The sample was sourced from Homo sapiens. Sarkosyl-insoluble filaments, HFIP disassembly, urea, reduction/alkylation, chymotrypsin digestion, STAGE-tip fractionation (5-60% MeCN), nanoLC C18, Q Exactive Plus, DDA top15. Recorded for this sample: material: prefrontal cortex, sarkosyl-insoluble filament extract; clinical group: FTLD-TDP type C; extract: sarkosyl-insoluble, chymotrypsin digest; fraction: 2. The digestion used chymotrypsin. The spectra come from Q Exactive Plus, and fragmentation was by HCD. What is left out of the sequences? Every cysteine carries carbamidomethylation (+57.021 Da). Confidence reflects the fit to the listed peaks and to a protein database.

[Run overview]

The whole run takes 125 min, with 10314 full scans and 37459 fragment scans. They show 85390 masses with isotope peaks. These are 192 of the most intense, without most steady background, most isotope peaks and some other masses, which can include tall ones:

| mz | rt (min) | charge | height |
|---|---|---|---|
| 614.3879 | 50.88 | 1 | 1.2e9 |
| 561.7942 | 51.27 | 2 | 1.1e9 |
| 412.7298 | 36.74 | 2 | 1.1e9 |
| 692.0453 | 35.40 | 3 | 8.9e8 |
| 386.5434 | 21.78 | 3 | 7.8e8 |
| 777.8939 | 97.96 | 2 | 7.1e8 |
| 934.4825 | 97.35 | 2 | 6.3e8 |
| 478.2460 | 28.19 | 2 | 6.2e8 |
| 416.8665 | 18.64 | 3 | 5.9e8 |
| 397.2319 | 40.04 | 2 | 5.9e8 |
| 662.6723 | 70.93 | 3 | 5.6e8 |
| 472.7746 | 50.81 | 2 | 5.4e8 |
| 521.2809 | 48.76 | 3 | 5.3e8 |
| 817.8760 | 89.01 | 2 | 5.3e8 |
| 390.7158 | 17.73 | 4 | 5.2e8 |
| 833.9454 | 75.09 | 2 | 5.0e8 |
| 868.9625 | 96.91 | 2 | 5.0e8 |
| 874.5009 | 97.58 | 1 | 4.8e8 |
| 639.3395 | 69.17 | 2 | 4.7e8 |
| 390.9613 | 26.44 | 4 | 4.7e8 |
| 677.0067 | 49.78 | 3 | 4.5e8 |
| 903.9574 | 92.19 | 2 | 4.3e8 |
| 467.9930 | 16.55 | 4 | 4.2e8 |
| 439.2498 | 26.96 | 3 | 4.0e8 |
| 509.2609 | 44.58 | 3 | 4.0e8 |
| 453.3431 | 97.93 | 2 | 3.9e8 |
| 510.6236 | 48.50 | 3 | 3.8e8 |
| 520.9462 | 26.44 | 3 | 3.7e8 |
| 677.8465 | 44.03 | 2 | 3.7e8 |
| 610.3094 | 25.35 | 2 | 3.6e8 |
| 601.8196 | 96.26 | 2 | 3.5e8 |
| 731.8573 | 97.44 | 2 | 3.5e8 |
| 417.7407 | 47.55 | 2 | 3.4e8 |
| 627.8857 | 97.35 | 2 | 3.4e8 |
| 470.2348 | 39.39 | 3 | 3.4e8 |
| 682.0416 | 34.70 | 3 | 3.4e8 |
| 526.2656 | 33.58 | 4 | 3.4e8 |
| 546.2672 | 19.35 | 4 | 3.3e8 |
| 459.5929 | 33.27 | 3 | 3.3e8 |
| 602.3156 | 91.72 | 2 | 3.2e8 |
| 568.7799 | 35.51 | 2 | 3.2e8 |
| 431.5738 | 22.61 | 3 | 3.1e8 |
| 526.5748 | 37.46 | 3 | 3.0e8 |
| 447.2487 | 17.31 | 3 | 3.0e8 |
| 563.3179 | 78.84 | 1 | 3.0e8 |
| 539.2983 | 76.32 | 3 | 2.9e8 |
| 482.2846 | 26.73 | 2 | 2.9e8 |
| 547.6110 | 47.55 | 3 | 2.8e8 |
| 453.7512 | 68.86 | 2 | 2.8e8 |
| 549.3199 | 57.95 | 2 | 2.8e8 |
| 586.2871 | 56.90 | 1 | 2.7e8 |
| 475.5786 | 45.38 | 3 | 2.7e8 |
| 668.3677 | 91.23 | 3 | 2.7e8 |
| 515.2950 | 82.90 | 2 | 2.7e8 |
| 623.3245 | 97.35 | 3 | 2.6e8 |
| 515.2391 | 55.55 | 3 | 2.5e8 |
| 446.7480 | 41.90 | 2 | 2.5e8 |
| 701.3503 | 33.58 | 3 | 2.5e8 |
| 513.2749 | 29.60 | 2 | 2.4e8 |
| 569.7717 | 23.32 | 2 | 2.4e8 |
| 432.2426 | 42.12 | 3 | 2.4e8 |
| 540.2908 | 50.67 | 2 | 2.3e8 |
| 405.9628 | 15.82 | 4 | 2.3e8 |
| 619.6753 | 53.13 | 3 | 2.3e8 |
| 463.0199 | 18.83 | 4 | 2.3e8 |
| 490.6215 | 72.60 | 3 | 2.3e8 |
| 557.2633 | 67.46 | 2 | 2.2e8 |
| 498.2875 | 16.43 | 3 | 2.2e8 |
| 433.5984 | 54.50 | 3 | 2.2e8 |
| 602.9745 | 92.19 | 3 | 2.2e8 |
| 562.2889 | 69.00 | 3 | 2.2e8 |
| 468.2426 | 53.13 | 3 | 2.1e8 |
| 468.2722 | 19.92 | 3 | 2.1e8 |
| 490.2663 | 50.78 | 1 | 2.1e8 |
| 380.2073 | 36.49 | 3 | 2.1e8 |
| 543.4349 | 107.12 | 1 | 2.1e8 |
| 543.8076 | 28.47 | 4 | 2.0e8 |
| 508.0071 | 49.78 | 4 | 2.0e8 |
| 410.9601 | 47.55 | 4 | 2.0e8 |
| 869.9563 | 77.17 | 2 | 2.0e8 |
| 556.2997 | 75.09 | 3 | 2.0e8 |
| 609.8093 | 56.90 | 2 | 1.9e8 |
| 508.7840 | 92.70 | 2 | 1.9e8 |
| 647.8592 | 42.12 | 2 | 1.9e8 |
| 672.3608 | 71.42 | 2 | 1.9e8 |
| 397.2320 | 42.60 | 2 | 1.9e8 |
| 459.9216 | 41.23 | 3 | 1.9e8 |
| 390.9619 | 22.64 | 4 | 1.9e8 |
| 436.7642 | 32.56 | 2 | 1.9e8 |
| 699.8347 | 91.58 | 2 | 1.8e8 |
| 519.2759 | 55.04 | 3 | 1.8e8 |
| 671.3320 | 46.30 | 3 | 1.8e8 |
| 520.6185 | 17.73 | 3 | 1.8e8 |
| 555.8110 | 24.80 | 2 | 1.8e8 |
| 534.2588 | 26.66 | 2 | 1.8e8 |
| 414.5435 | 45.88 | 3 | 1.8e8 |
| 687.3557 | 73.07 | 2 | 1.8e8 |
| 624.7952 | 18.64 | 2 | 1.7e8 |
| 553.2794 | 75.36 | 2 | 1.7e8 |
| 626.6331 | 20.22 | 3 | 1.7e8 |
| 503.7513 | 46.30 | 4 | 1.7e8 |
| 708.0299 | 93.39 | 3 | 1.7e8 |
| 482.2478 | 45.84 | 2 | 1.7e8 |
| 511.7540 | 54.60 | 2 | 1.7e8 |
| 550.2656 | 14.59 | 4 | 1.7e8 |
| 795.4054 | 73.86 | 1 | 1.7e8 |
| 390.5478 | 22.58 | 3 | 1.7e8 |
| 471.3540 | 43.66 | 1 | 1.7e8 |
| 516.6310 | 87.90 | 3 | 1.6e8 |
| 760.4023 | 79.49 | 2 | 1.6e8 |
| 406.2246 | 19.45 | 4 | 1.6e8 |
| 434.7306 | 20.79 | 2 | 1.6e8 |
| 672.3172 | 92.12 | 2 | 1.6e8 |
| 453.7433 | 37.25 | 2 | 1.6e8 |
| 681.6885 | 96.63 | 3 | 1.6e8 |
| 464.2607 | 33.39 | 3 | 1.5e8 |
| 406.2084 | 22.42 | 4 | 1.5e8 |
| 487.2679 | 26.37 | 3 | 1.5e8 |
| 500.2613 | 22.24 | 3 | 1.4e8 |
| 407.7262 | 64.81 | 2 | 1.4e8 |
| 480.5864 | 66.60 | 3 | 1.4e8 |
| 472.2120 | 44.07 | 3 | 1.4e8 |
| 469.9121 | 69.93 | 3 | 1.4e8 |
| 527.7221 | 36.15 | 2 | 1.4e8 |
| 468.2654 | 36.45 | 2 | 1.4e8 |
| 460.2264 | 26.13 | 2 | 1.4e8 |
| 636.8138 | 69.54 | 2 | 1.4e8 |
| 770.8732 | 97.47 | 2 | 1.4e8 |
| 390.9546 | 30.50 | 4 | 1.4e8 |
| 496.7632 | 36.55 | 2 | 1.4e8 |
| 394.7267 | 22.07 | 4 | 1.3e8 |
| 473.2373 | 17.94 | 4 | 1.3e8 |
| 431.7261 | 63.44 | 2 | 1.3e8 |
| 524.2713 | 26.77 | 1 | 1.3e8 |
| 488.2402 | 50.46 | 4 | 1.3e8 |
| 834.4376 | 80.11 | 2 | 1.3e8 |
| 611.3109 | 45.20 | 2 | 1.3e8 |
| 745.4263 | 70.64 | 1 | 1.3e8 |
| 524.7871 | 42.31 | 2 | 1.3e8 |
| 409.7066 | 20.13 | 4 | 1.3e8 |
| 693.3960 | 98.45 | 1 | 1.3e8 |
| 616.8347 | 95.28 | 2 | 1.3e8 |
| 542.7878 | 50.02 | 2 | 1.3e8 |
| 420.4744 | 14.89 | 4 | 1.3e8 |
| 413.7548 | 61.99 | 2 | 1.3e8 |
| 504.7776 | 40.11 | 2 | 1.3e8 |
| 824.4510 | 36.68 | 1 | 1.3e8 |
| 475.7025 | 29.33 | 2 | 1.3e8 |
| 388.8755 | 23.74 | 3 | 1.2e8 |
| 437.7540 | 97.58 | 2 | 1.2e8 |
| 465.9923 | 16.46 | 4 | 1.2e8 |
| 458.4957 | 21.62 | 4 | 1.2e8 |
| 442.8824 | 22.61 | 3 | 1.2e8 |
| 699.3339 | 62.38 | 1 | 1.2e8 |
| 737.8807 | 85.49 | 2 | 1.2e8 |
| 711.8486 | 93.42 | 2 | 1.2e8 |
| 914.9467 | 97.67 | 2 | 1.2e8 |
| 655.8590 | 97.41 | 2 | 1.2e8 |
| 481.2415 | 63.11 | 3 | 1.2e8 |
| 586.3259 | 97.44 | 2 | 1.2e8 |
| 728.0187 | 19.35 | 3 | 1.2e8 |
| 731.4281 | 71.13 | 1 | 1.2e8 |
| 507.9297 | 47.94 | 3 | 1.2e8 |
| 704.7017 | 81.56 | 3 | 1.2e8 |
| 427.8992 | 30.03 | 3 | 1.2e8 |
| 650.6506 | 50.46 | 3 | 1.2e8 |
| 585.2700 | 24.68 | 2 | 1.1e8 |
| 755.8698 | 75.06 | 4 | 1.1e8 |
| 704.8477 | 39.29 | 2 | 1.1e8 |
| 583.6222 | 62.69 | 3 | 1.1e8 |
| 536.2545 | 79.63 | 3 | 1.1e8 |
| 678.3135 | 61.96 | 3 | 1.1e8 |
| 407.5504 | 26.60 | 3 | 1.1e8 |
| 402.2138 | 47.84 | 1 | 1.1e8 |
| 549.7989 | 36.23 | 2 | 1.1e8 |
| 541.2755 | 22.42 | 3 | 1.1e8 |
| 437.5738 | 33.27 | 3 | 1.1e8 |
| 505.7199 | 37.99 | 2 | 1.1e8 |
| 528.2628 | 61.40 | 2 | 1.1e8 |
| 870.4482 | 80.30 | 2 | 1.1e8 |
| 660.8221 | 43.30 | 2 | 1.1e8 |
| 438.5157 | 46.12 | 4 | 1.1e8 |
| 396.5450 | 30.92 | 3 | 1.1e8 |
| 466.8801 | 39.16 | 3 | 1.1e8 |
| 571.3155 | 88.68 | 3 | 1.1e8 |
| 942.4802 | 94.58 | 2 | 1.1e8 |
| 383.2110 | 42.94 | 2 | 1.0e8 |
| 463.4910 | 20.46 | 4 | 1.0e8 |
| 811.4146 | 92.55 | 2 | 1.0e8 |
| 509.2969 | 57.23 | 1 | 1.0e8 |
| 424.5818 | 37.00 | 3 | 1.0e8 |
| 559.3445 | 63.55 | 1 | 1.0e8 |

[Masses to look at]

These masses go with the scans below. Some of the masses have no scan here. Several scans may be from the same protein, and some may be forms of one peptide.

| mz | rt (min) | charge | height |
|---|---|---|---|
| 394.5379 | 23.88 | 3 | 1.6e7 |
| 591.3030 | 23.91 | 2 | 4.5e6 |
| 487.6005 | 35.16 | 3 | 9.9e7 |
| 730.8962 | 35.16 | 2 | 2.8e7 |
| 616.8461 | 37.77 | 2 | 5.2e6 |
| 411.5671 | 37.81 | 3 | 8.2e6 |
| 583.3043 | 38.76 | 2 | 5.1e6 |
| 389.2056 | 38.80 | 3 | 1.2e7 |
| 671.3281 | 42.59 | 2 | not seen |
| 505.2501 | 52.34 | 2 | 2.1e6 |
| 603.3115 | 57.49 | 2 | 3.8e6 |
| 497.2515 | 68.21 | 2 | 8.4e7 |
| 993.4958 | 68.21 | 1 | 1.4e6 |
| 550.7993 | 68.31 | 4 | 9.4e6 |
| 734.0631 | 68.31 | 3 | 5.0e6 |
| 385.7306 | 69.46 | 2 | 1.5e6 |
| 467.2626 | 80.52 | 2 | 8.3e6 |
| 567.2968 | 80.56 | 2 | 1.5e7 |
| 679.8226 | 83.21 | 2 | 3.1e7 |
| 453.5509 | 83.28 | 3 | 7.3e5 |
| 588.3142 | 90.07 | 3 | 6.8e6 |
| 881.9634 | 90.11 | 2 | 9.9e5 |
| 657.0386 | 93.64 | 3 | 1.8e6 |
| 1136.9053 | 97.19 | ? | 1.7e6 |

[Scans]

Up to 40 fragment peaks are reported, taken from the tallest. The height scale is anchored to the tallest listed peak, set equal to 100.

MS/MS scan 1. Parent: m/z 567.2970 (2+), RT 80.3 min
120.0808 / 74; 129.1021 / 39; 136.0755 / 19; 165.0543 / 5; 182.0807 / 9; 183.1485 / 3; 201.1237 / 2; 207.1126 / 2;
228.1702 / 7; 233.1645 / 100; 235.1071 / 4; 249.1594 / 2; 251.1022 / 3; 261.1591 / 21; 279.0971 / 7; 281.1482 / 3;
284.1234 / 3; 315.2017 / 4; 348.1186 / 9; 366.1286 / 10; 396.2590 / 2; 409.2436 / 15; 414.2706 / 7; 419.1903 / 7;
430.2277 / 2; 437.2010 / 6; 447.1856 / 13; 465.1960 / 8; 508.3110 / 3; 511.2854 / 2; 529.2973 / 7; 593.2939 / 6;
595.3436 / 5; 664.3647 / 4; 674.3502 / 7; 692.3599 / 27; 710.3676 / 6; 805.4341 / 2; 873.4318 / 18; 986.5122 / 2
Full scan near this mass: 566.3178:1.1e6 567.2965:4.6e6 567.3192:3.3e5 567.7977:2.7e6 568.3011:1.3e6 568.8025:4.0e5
Candidates:
1) FIYDSVKVY | 0.99
Protein: Solute carrier family 25 member 3 (SLC25A3, Q00325)
Fragment ions: a2 (233.1645); immonium F (120.0808); y6-18 (692.3599); b2 (261.1591); immonium Y (136.0755); y7 (873.4318); y3 (409.2436); int(YDS) (366.1286); int(YDS-18) (348.1186); y1 (182.0807); int(YDSV) (465.1960); int(VK) (228.1702); int(YD) (279.0971); int(SVKV) (414.2706); y6 (710.3676); y5 (595.3436); int(SVK) (315.2017); y2 (281.1482); int(YD-28) (251.1022); y4 (508.3110); int(DSVK) (430.2277); y8 (986.5122)

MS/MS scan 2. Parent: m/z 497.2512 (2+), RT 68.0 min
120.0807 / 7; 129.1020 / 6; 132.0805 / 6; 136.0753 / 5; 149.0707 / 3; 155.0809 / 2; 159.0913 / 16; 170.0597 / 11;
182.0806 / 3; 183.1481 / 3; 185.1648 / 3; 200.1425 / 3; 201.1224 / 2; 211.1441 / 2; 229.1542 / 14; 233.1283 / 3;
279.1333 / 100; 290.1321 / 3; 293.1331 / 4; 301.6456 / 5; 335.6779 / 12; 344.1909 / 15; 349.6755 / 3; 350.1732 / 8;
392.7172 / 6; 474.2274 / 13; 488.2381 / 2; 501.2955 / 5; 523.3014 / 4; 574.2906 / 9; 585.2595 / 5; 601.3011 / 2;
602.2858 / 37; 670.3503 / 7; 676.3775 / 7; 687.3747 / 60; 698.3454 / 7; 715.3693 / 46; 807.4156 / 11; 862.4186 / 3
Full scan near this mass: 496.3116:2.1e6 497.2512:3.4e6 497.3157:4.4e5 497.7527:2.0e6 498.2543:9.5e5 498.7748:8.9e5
Candidates:
1) WMRQIPY | 0.99
Protein: Solute carrier family 25 member 3 (SLC25A3, Q00325)
Fragment ions: y2 (279.1333); a5 (687.3747); b5 (715.3693); b4 (602.2858); immonium W (159.0913); b3 (474.2274); y6 (807.4156); a4 (574.2906); y5 (676.3775); b5-17 (698.3454); b4-17 (585.2595); immonium Y (136.0753); b4^2+ (301.6456); b4-17^2+ (293.1331); y1 (182.0806); a2 (290.1321); b5-17^2+ (349.6755); int(IP-28) (183.1481); int(IP) (211.1441)

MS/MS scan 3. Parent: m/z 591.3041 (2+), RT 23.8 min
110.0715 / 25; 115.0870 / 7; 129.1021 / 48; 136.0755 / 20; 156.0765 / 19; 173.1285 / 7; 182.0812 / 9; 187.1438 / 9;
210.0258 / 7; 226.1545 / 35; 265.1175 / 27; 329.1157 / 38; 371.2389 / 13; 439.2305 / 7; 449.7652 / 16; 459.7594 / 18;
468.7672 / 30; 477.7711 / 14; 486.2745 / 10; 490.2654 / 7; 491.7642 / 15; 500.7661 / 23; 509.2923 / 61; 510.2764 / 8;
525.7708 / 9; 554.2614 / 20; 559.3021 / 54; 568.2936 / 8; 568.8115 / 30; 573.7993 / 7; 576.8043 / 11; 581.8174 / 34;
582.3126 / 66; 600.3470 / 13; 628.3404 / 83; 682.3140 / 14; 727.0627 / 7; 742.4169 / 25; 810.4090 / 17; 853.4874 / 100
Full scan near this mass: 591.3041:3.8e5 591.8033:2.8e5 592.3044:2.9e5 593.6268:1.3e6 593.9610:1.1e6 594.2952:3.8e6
Candidates:
1) TLRDAAPKM(ox)Y | 0.99
Protein: Solute carrier family 25 member 3 (SLC25A3, Q00325)
Fragment ions: b8 (853.4874); b6 (628.3404); precursor-64^2+ (559.3021); y2 (329.1157); y2-64 (265.1175); b9^2+ (500.7661); immonium Y (136.0755); y4 (554.2614); b9-18^2+ (491.7642); a6 (600.3470); b3 (371.2389); y1 (182.0812); a2 (187.1438); y4-64 (490.2654)

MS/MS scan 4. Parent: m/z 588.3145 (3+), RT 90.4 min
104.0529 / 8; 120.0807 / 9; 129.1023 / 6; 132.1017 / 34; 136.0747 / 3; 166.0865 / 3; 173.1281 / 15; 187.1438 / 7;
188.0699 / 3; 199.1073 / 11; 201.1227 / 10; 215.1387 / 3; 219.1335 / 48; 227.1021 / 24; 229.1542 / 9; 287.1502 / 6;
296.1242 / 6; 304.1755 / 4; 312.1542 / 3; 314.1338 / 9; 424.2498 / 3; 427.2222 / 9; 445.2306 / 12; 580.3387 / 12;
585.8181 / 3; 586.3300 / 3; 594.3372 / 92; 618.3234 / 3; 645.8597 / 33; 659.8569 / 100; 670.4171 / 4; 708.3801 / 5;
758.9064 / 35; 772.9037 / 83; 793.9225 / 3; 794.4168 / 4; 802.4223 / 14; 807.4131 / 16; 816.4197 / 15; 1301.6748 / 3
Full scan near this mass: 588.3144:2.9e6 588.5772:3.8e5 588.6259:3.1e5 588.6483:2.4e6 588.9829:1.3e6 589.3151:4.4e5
Candidates:
1) FRLPRPPPPEMPESL | 0.99
Protein: Solute carrier family 25 member 3 (SLC25A3, Q00325)
Fragment ions: b11^2+ (659.8569); b10^2+ (594.3372); b13^2+ (772.9037); y2 (219.1335); y1 (132.1017); int(PE) (227.1021); b14-18^2+ (807.4131); b14^2+ (816.4197); y4 (445.2306); int(PE-28) (199.1073); y2-18 (201.1227); int(PES) (314.1338); y4-18 (427.2222); immonium F (120.0807); immonium M (104.0529); int(PES-18) (296.1242); b2-17 (287.1502); b12^2+ (708.3801); b2 (304.1755); b5 (670.4171); b7-17^2+ (424.2498); b11-17 (1301.6748); b10-17^2+ (585.8181)

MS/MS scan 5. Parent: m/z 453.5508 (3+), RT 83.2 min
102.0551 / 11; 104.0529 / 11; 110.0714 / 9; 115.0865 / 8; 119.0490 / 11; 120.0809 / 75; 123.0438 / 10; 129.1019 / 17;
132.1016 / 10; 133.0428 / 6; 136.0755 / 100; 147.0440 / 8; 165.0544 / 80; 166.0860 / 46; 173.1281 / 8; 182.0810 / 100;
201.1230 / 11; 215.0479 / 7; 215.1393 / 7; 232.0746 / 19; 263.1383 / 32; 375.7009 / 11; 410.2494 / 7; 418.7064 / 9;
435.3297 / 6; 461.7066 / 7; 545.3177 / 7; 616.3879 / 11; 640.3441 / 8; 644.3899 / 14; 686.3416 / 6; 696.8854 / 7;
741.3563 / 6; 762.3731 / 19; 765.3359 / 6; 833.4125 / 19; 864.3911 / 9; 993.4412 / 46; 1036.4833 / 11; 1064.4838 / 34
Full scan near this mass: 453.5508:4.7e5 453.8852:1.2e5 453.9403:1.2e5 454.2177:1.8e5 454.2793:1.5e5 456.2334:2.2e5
Candidates:
1) ACFERTVEALY | 0.99
Protein: Solute carrier family 25 member 3 (SLC25A3, Q00325)
Fragment ions: immonium Y (136.0755); y1 (182.0810); immonium F (120.0809); b8 (993.4412); b9 (1064.4838); b2 (232.0746); a9 (1036.4833); immonium E (102.0551); int(TV) (201.1230); b7 (864.3911); int(TV-28) (173.1281); b6 (765.3359); immonium C(cam) (133.0428)

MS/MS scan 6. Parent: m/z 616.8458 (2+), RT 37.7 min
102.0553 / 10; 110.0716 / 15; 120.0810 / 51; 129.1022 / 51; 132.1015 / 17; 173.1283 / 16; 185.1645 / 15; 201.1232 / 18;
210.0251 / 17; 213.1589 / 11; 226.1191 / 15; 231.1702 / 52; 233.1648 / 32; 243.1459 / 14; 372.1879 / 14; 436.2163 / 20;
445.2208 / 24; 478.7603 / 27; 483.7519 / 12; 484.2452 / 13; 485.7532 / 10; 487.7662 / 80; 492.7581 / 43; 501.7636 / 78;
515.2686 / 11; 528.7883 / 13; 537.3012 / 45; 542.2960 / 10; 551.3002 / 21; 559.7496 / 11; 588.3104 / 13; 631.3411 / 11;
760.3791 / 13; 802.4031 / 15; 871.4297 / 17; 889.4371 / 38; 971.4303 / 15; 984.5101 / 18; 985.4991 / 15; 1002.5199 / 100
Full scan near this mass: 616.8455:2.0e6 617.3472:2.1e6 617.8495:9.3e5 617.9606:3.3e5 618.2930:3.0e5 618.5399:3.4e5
Candidates:
1) NKEKGSSASLVL | 0.99
Protein: Solute carrier family 25 member 3 (SLC25A3, Q00325)
Fragment ions: b10 (1002.5199); b10^2+ (501.7636); y2 (231.1702); b10-18^2+ (492.7581); b9 (889.4371); b9^2+ (445.2208); b11^2+ (551.3002); b9-18^2+ (436.2163); int(SL) (201.1232); b10-18 (984.5101); y1 (132.1015); b9-18 (871.4297); int(SL-28) (173.1283); b2-17 (226.1191); b8 (802.4031); b10-17 (985.4991); b2 (243.1459); b3 (372.1879); y2-18 (213.1589); immonium E (102.0553); b11-18^2+ (542.2960)

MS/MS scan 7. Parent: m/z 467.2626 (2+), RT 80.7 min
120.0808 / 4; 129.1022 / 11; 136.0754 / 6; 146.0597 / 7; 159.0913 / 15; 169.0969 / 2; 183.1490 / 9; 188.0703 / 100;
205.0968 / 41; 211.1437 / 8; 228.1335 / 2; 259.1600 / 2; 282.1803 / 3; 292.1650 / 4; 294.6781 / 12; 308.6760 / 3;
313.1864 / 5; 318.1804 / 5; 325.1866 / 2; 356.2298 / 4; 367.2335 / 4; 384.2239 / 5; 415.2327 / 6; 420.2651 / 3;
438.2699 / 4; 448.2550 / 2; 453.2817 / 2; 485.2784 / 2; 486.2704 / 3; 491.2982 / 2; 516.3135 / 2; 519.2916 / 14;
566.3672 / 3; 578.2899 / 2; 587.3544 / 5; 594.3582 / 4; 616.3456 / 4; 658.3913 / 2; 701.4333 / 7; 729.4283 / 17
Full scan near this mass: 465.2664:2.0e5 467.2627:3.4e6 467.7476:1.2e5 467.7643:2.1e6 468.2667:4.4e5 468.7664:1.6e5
Candidates:
1) YKGVAPLW | 0.99
Protein: Solute carrier family 25 member 3 (SLC25A3, Q00325)
Fragment ions: y1 (205.0968); b7 (729.4283); immonium W (159.0913); b5 (519.2916); a7 (701.4333); immonium Y (136.0754); y3 (415.2327); y2 (318.1804); int(KGVA) (356.2298); b2 (292.1650); b6 (616.3456); b6^2+ (308.6760); y4 (486.2704); int(APL) (282.1803); b4 (448.2550); int(GVA) (228.1335); a5 (491.2982); int(GVAP) (325.1866)

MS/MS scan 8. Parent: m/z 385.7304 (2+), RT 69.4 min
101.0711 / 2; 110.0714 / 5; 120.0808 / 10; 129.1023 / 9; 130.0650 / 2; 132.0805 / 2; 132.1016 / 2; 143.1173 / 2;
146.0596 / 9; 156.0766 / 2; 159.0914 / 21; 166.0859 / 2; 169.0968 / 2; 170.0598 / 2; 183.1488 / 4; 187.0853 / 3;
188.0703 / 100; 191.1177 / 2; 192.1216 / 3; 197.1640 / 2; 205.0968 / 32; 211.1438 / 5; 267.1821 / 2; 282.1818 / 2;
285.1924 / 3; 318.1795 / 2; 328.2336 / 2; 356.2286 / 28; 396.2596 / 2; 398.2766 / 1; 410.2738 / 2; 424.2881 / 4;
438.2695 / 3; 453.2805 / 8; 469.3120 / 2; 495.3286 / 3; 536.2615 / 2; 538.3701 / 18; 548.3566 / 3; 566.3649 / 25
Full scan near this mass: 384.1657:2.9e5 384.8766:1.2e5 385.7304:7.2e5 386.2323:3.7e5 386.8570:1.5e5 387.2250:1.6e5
Relative to scan 7, this peptide measures about 163.06 Da lighter. Shared peaks include that scan's y1 and y2. Shifted by that mass: scan 7's b4 to 285.1924 (b3 here), b5 to 356.2286 (b4 here), b6 to 453.2805 (b5 here), b7 to 566.3649 (b6 here).
Candidates:
1) KGVAPLW | 0.98
Protein: Solute carrier family 25 member 3 (SLC25A3, Q00325)
Fragment ions: y1 (205.0968); b4 (356.2286); b6 (566.3649); immonium W (159.0914); a6 (538.3701); b5 (453.2805); b3 (285.1924); b6-18 (548.3566); y1-18 (187.0853); a4 (328.2336); b3-18 (267.1821); y2 (318.1795); b2-17 (169.0968); int(APL) (282.1818)

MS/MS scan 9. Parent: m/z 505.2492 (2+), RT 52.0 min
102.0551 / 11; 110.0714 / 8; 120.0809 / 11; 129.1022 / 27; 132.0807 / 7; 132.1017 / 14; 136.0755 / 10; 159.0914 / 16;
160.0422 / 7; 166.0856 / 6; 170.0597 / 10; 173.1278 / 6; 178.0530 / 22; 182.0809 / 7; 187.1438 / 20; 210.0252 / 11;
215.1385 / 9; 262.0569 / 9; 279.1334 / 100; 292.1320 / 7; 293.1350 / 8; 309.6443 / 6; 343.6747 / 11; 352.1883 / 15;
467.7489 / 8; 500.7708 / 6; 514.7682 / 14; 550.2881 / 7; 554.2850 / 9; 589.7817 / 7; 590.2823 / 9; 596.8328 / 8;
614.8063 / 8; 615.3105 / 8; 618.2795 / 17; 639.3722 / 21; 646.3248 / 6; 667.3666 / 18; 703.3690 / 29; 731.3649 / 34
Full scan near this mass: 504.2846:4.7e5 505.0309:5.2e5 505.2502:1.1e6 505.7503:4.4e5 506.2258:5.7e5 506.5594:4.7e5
Compared with scan 2, this peptide measures about 16.00 Da heavier. Recurring here: that scan's y1 and y2. Moved by the same mass, divided by the ion's charge: scan 2's b4 to 618.2795, b4^2+ to 309.6443, b5 to 731.3649.
Candidates:
1) WM(ox)RQIPY | 0.90
Protein: Solute carrier family 25 member 3 (SLC25A3, Q00325)
Fragment ions: y2 (279.1334); b5 (731.3649); a5 (703.3690); b5-64 (667.3666); b4 (618.2795); immonium W (159.0914); immonium Y (136.0755); b4-64 (554.2850); a4 (590.2823); y1 (182.0809); b4^2+ (309.6443)

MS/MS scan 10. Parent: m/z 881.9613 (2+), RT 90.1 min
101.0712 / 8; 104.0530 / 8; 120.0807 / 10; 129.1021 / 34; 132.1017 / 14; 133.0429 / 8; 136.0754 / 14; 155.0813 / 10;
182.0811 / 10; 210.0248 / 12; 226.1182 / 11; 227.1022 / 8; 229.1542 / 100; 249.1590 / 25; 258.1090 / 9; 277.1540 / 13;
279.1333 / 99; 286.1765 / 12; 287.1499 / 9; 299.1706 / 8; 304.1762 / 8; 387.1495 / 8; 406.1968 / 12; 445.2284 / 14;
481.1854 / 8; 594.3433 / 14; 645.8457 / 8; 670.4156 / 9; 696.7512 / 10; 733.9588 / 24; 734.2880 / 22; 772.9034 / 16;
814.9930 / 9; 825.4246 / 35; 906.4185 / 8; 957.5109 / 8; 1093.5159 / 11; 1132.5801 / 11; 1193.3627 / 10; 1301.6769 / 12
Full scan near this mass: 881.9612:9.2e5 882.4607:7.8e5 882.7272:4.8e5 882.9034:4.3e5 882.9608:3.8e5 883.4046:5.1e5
Same neutral mass as scan 4, in a different charge state and at about the same time. Shared peaks include scan 4's b2, b5, b13^2+, y1 and y4.
Candidates:
1) FRLPRPPPPEMPESL | 0.90
Protein: Solute carrier family 25 member 3 (SLC25A3, Q00325)
Fragment ions: b13^2+ (772.9034); y1 (132.1017); y4 (445.2284); b11-17 (1301.6769); y10 (1093.5159); immonium F (120.0807); b2-17 (287.1499); b5 (670.4156); b2 (304.1762); immonium M (104.0530)

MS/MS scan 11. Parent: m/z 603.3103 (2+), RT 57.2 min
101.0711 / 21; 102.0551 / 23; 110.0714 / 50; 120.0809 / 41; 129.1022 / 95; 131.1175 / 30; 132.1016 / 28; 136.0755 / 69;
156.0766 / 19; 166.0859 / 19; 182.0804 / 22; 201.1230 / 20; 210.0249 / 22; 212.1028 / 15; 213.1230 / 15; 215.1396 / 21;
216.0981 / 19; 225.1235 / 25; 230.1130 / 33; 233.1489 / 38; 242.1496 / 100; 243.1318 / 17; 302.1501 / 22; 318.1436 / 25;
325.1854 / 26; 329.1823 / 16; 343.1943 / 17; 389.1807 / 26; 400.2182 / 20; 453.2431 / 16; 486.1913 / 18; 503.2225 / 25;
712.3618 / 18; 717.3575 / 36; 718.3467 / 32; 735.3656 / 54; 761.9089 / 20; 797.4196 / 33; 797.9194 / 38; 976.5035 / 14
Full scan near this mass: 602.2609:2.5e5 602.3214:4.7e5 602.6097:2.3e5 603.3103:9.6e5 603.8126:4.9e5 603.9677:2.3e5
Candidates:
1) IQTQPGYANTL | 0.99
Protein: Solute carrier family 25 member 3 (SLC25A3, Q00325)
Fragment ions: b2 (242.1496); immonium Y (136.0755); y7 (735.3656); y2 (233.1489); y7-18 (717.3575); int(QT) (230.1130); y1 (132.1016); b3-18 (325.1854); int(PGYA) (389.1807); int(PGY) (318.1436); int(PGYAN) (503.2225); b2-17 (225.1235); y2-18 (215.1396); immonium Q (101.0711); y4-18 (400.2182); int(NT) (216.0981); b3 (343.1943); b4-18 (453.2431); y3-18 (329.1823); int(QT-18) (212.1028)

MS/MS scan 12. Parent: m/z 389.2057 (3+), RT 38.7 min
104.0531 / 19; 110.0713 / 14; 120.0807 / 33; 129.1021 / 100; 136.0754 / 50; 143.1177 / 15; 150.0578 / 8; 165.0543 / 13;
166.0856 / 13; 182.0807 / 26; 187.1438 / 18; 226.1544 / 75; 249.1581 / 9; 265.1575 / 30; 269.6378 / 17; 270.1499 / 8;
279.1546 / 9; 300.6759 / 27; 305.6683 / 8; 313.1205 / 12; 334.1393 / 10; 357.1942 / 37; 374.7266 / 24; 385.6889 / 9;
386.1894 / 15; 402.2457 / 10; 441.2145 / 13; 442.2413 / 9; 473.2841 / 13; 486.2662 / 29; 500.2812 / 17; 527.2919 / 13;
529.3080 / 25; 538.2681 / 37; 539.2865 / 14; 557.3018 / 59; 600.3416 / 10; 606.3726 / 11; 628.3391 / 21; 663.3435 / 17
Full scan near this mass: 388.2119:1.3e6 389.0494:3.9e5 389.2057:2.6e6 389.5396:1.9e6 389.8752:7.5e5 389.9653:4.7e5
Against scan 3, this peptide measures about 16.00 Da lighter. The peaks in common include scan 3's b6 and y1. Moved by the same mass: scan 3's y2 to 313.1205, y4 to 538.2681.
Candidates:
1) TLRDAAPKMY | 0.99
Protein: Solute carrier family 25 member 3 (SLC25A3, Q00325)
Fragment ions: b5 (557.3018); immonium Y (136.0754); y4 (538.2681); int(PKM) (357.1942); b4 (486.2662); y1 (182.0807); a5 (529.3080); b6 (628.3391); immonium M (104.0531); a2 (187.1438); y4^2+ (269.6378); b5-18 (539.2865); y3 (441.2145); y2 (313.1205); a6 (600.3416); b5^2+ (279.1546); b6-18^2+ (305.6683); b5-18^2+ (270.1499)

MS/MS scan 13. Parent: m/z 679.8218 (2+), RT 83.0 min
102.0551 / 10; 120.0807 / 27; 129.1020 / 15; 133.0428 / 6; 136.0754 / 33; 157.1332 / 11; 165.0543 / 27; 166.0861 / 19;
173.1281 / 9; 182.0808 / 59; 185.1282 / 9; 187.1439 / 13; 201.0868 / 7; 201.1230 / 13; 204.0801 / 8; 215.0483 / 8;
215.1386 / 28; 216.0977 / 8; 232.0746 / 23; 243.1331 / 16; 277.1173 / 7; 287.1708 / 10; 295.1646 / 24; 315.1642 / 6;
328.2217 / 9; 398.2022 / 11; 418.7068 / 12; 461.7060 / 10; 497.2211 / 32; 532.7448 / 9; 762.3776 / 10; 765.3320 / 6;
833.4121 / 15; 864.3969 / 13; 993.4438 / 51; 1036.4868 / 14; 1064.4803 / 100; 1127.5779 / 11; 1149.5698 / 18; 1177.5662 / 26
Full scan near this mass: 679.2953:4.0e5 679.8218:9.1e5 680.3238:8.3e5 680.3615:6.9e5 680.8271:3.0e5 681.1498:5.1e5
The same neutral mass as scan 5, in a different charge state and at about the same time. Shared peaks include that scan's b2, b6, b7, b8, b9 and y1.
Candidates:
1) ACFERTVEALY | 0.99
Protein: Solute carrier family 25 member 3 (SLC25A3, Q00325)
Fragment ions: b9 (1064.4803); y1 (182.0808); b8 (993.4438); immonium Y (136.0754); b8^2+ (497.2211); immonium F (120.0807); b10 (1177.5662); y2 (295.1646); b2 (232.0746); a10 (1149.5698); a9 (1036.4868); b7 (864.3969); int(TV) (201.1230); y9 (1127.5779); int(AL-28) (157.1332); immonium E (102.0551); int(AL) (185.1282); int(TV-28) (173.1281); b9^2+ (532.7448); a2 (204.0801); int(EA) (201.0868); int(FE) (277.1173); immonium C(cam) (133.0428); b6 (765.3320)

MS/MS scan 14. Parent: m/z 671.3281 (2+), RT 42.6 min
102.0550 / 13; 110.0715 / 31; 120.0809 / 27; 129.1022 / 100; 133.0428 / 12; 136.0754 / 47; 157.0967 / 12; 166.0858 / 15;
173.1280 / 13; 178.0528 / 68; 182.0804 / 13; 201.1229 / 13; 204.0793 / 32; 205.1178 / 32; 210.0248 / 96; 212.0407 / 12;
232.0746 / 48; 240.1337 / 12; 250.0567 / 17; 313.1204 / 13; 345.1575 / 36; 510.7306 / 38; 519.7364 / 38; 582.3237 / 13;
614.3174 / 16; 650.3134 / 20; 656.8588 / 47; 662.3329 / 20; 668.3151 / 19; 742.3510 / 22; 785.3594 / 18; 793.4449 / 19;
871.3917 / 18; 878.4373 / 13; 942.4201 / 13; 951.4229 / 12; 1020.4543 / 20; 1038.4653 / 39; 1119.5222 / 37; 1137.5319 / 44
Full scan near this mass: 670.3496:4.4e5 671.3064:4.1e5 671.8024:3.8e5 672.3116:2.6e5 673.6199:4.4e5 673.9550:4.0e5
Candidates:
1) CAIVSHPADSVVS | 0.99
Protein: Solute carrier family 25 member 3 (SLC25A3, Q00325)
Fragment ions: b2 (232.0746); b11 (1137.5319); b10 (1038.4653); b10^2+ (519.7364); b10-18^2+ (510.7306); b11-18 (1119.5222); b3 (345.1575); a2 (204.0793); y2 (205.1178); immonium H (110.0715); b10-18 (1020.4543); b6 (668.3151); a1 (133.0428)

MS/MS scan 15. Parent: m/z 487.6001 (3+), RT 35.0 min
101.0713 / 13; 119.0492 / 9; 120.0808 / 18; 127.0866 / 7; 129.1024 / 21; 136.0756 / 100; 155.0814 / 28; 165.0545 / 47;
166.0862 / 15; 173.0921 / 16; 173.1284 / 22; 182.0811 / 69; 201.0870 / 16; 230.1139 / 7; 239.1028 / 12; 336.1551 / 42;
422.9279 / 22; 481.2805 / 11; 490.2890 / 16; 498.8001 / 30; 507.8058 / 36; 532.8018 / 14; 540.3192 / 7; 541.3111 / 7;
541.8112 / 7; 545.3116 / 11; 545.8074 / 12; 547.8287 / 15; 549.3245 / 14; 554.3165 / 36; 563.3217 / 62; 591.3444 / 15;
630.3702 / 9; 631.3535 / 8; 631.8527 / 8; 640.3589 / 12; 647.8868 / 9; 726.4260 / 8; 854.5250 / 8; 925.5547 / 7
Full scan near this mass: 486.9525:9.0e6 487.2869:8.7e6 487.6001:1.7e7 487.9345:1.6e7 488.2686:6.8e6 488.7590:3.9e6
Candidates:
1) EAAKVRIQTQPGY | 0.90
Protein: Solute carrier family 25 member 3 (SLC25A3, Q00325)
Fragment ions: immonium Y (136.0756); y1 (182.0811); b10^2+ (563.3217); y3 (336.1551); b10-18^2+ (554.3165); int(PG) (155.0814); b9-18^2+ (490.2890); a2 (173.0921); b2 (201.0870); immonium Q (101.0713); b12^2+ (640.3589); y2 (239.1028); b5-18 (481.2805); b12-18^2+ iso1 (631.8527); b12-18^2+ (631.3535); int(QT) (230.1139); int(PG-28) (127.0866)

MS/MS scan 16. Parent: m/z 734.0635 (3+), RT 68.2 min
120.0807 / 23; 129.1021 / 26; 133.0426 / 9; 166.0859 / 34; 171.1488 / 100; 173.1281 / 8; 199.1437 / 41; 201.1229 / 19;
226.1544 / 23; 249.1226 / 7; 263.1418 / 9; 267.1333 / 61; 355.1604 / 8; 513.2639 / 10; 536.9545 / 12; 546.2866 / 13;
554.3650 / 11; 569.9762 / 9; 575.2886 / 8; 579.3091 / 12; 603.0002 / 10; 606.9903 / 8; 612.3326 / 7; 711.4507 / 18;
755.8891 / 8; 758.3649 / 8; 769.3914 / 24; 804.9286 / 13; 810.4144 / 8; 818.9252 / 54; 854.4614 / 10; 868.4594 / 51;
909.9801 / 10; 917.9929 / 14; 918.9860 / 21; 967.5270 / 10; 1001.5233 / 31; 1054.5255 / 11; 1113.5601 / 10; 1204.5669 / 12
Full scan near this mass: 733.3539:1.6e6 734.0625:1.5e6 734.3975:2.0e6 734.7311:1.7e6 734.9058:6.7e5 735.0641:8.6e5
Candidates:
1) VVPKPRSECSKPEQLVVTF | 0.90
Protein: Solute carrier family 25 member 3 (SLC25A3, Q00325)
Fragment ions: a2 (171.1488); y2 (267.1333); b15^2+ (868.4594); b2 (199.1437); y1 (166.0859); y17^2+ (1001.5233); int(PK) (226.1544); immonium F (120.0807); int(VT) (201.1229); b16^2+ (917.9929); b17^2+ (967.5270); immonium C(cam) (133.0426); int(PEQ) (355.1604); int(VT-28) (173.1281); y2-18 (249.1226)

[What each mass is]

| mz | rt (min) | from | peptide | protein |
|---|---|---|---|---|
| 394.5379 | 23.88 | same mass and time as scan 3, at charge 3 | TLRDAAPKM(ox)Y | SLC25A3 |
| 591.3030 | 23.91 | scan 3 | TLRDAAPKM(ox)Y | SLC25A3 |
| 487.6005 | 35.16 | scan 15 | EAAKVRIQTQPGY | SLC25A3 |
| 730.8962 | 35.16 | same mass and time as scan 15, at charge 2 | EAAKVRIQTQPGY | SLC25A3 |
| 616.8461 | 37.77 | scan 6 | NKEKGSSASLVL | SLC25A3 |
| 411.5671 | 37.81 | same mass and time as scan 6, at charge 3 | NKEKGSSASLVL | SLC25A3 |
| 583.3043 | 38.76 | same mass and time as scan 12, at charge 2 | TLRDAAPKMY | SLC25A3 |
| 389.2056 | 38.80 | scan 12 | TLRDAAPKMY | SLC25A3 |
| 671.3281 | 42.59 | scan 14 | CAIVSHPADSVVS | SLC25A3 |
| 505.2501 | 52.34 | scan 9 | WM(ox)RQIPY | SLC25A3 |
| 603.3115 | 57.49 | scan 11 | IQTQPGYANTL | SLC25A3 |
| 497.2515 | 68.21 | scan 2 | WMRQIPY | SLC25A3 |
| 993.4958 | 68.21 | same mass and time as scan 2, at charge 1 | WMRQIPY | SLC25A3 |
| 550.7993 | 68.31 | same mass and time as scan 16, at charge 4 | VVPKPRSECSKPEQLVVTF | SLC25A3 |
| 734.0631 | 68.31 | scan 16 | VVPKPRSECSKPEQLVVTF | SLC25A3 |
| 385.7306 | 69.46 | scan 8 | KGVAPLW | SLC25A3 |
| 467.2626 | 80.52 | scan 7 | YKGVAPLW | SLC25A3 |
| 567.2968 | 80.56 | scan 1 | FIYDSVKVY | SLC25A3 |
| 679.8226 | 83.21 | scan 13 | ACFERTVEALY | SLC25A3 |
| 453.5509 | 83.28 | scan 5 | ACFERTVEALY | SLC25A3 |
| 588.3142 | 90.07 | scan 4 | FRLPRPPPPEMPESL | SLC25A3 |
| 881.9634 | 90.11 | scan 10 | FRLPRPPPPEMPESL | SLC25A3 |
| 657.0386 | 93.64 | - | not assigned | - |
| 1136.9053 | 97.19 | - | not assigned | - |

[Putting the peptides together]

- Scans 1, 2, 3, 4, 5, 6, 7, 8, 9, 10, 11, 12, 13, 14, 15 and 16: 12 peptides of Solute carrier family 25 member 3 (SLC25A3, Q00325). These scans cover residues 184-208, 217-230, 236-246, 249-267, 277-289, 292-303 and 331-354 of its 362 residues.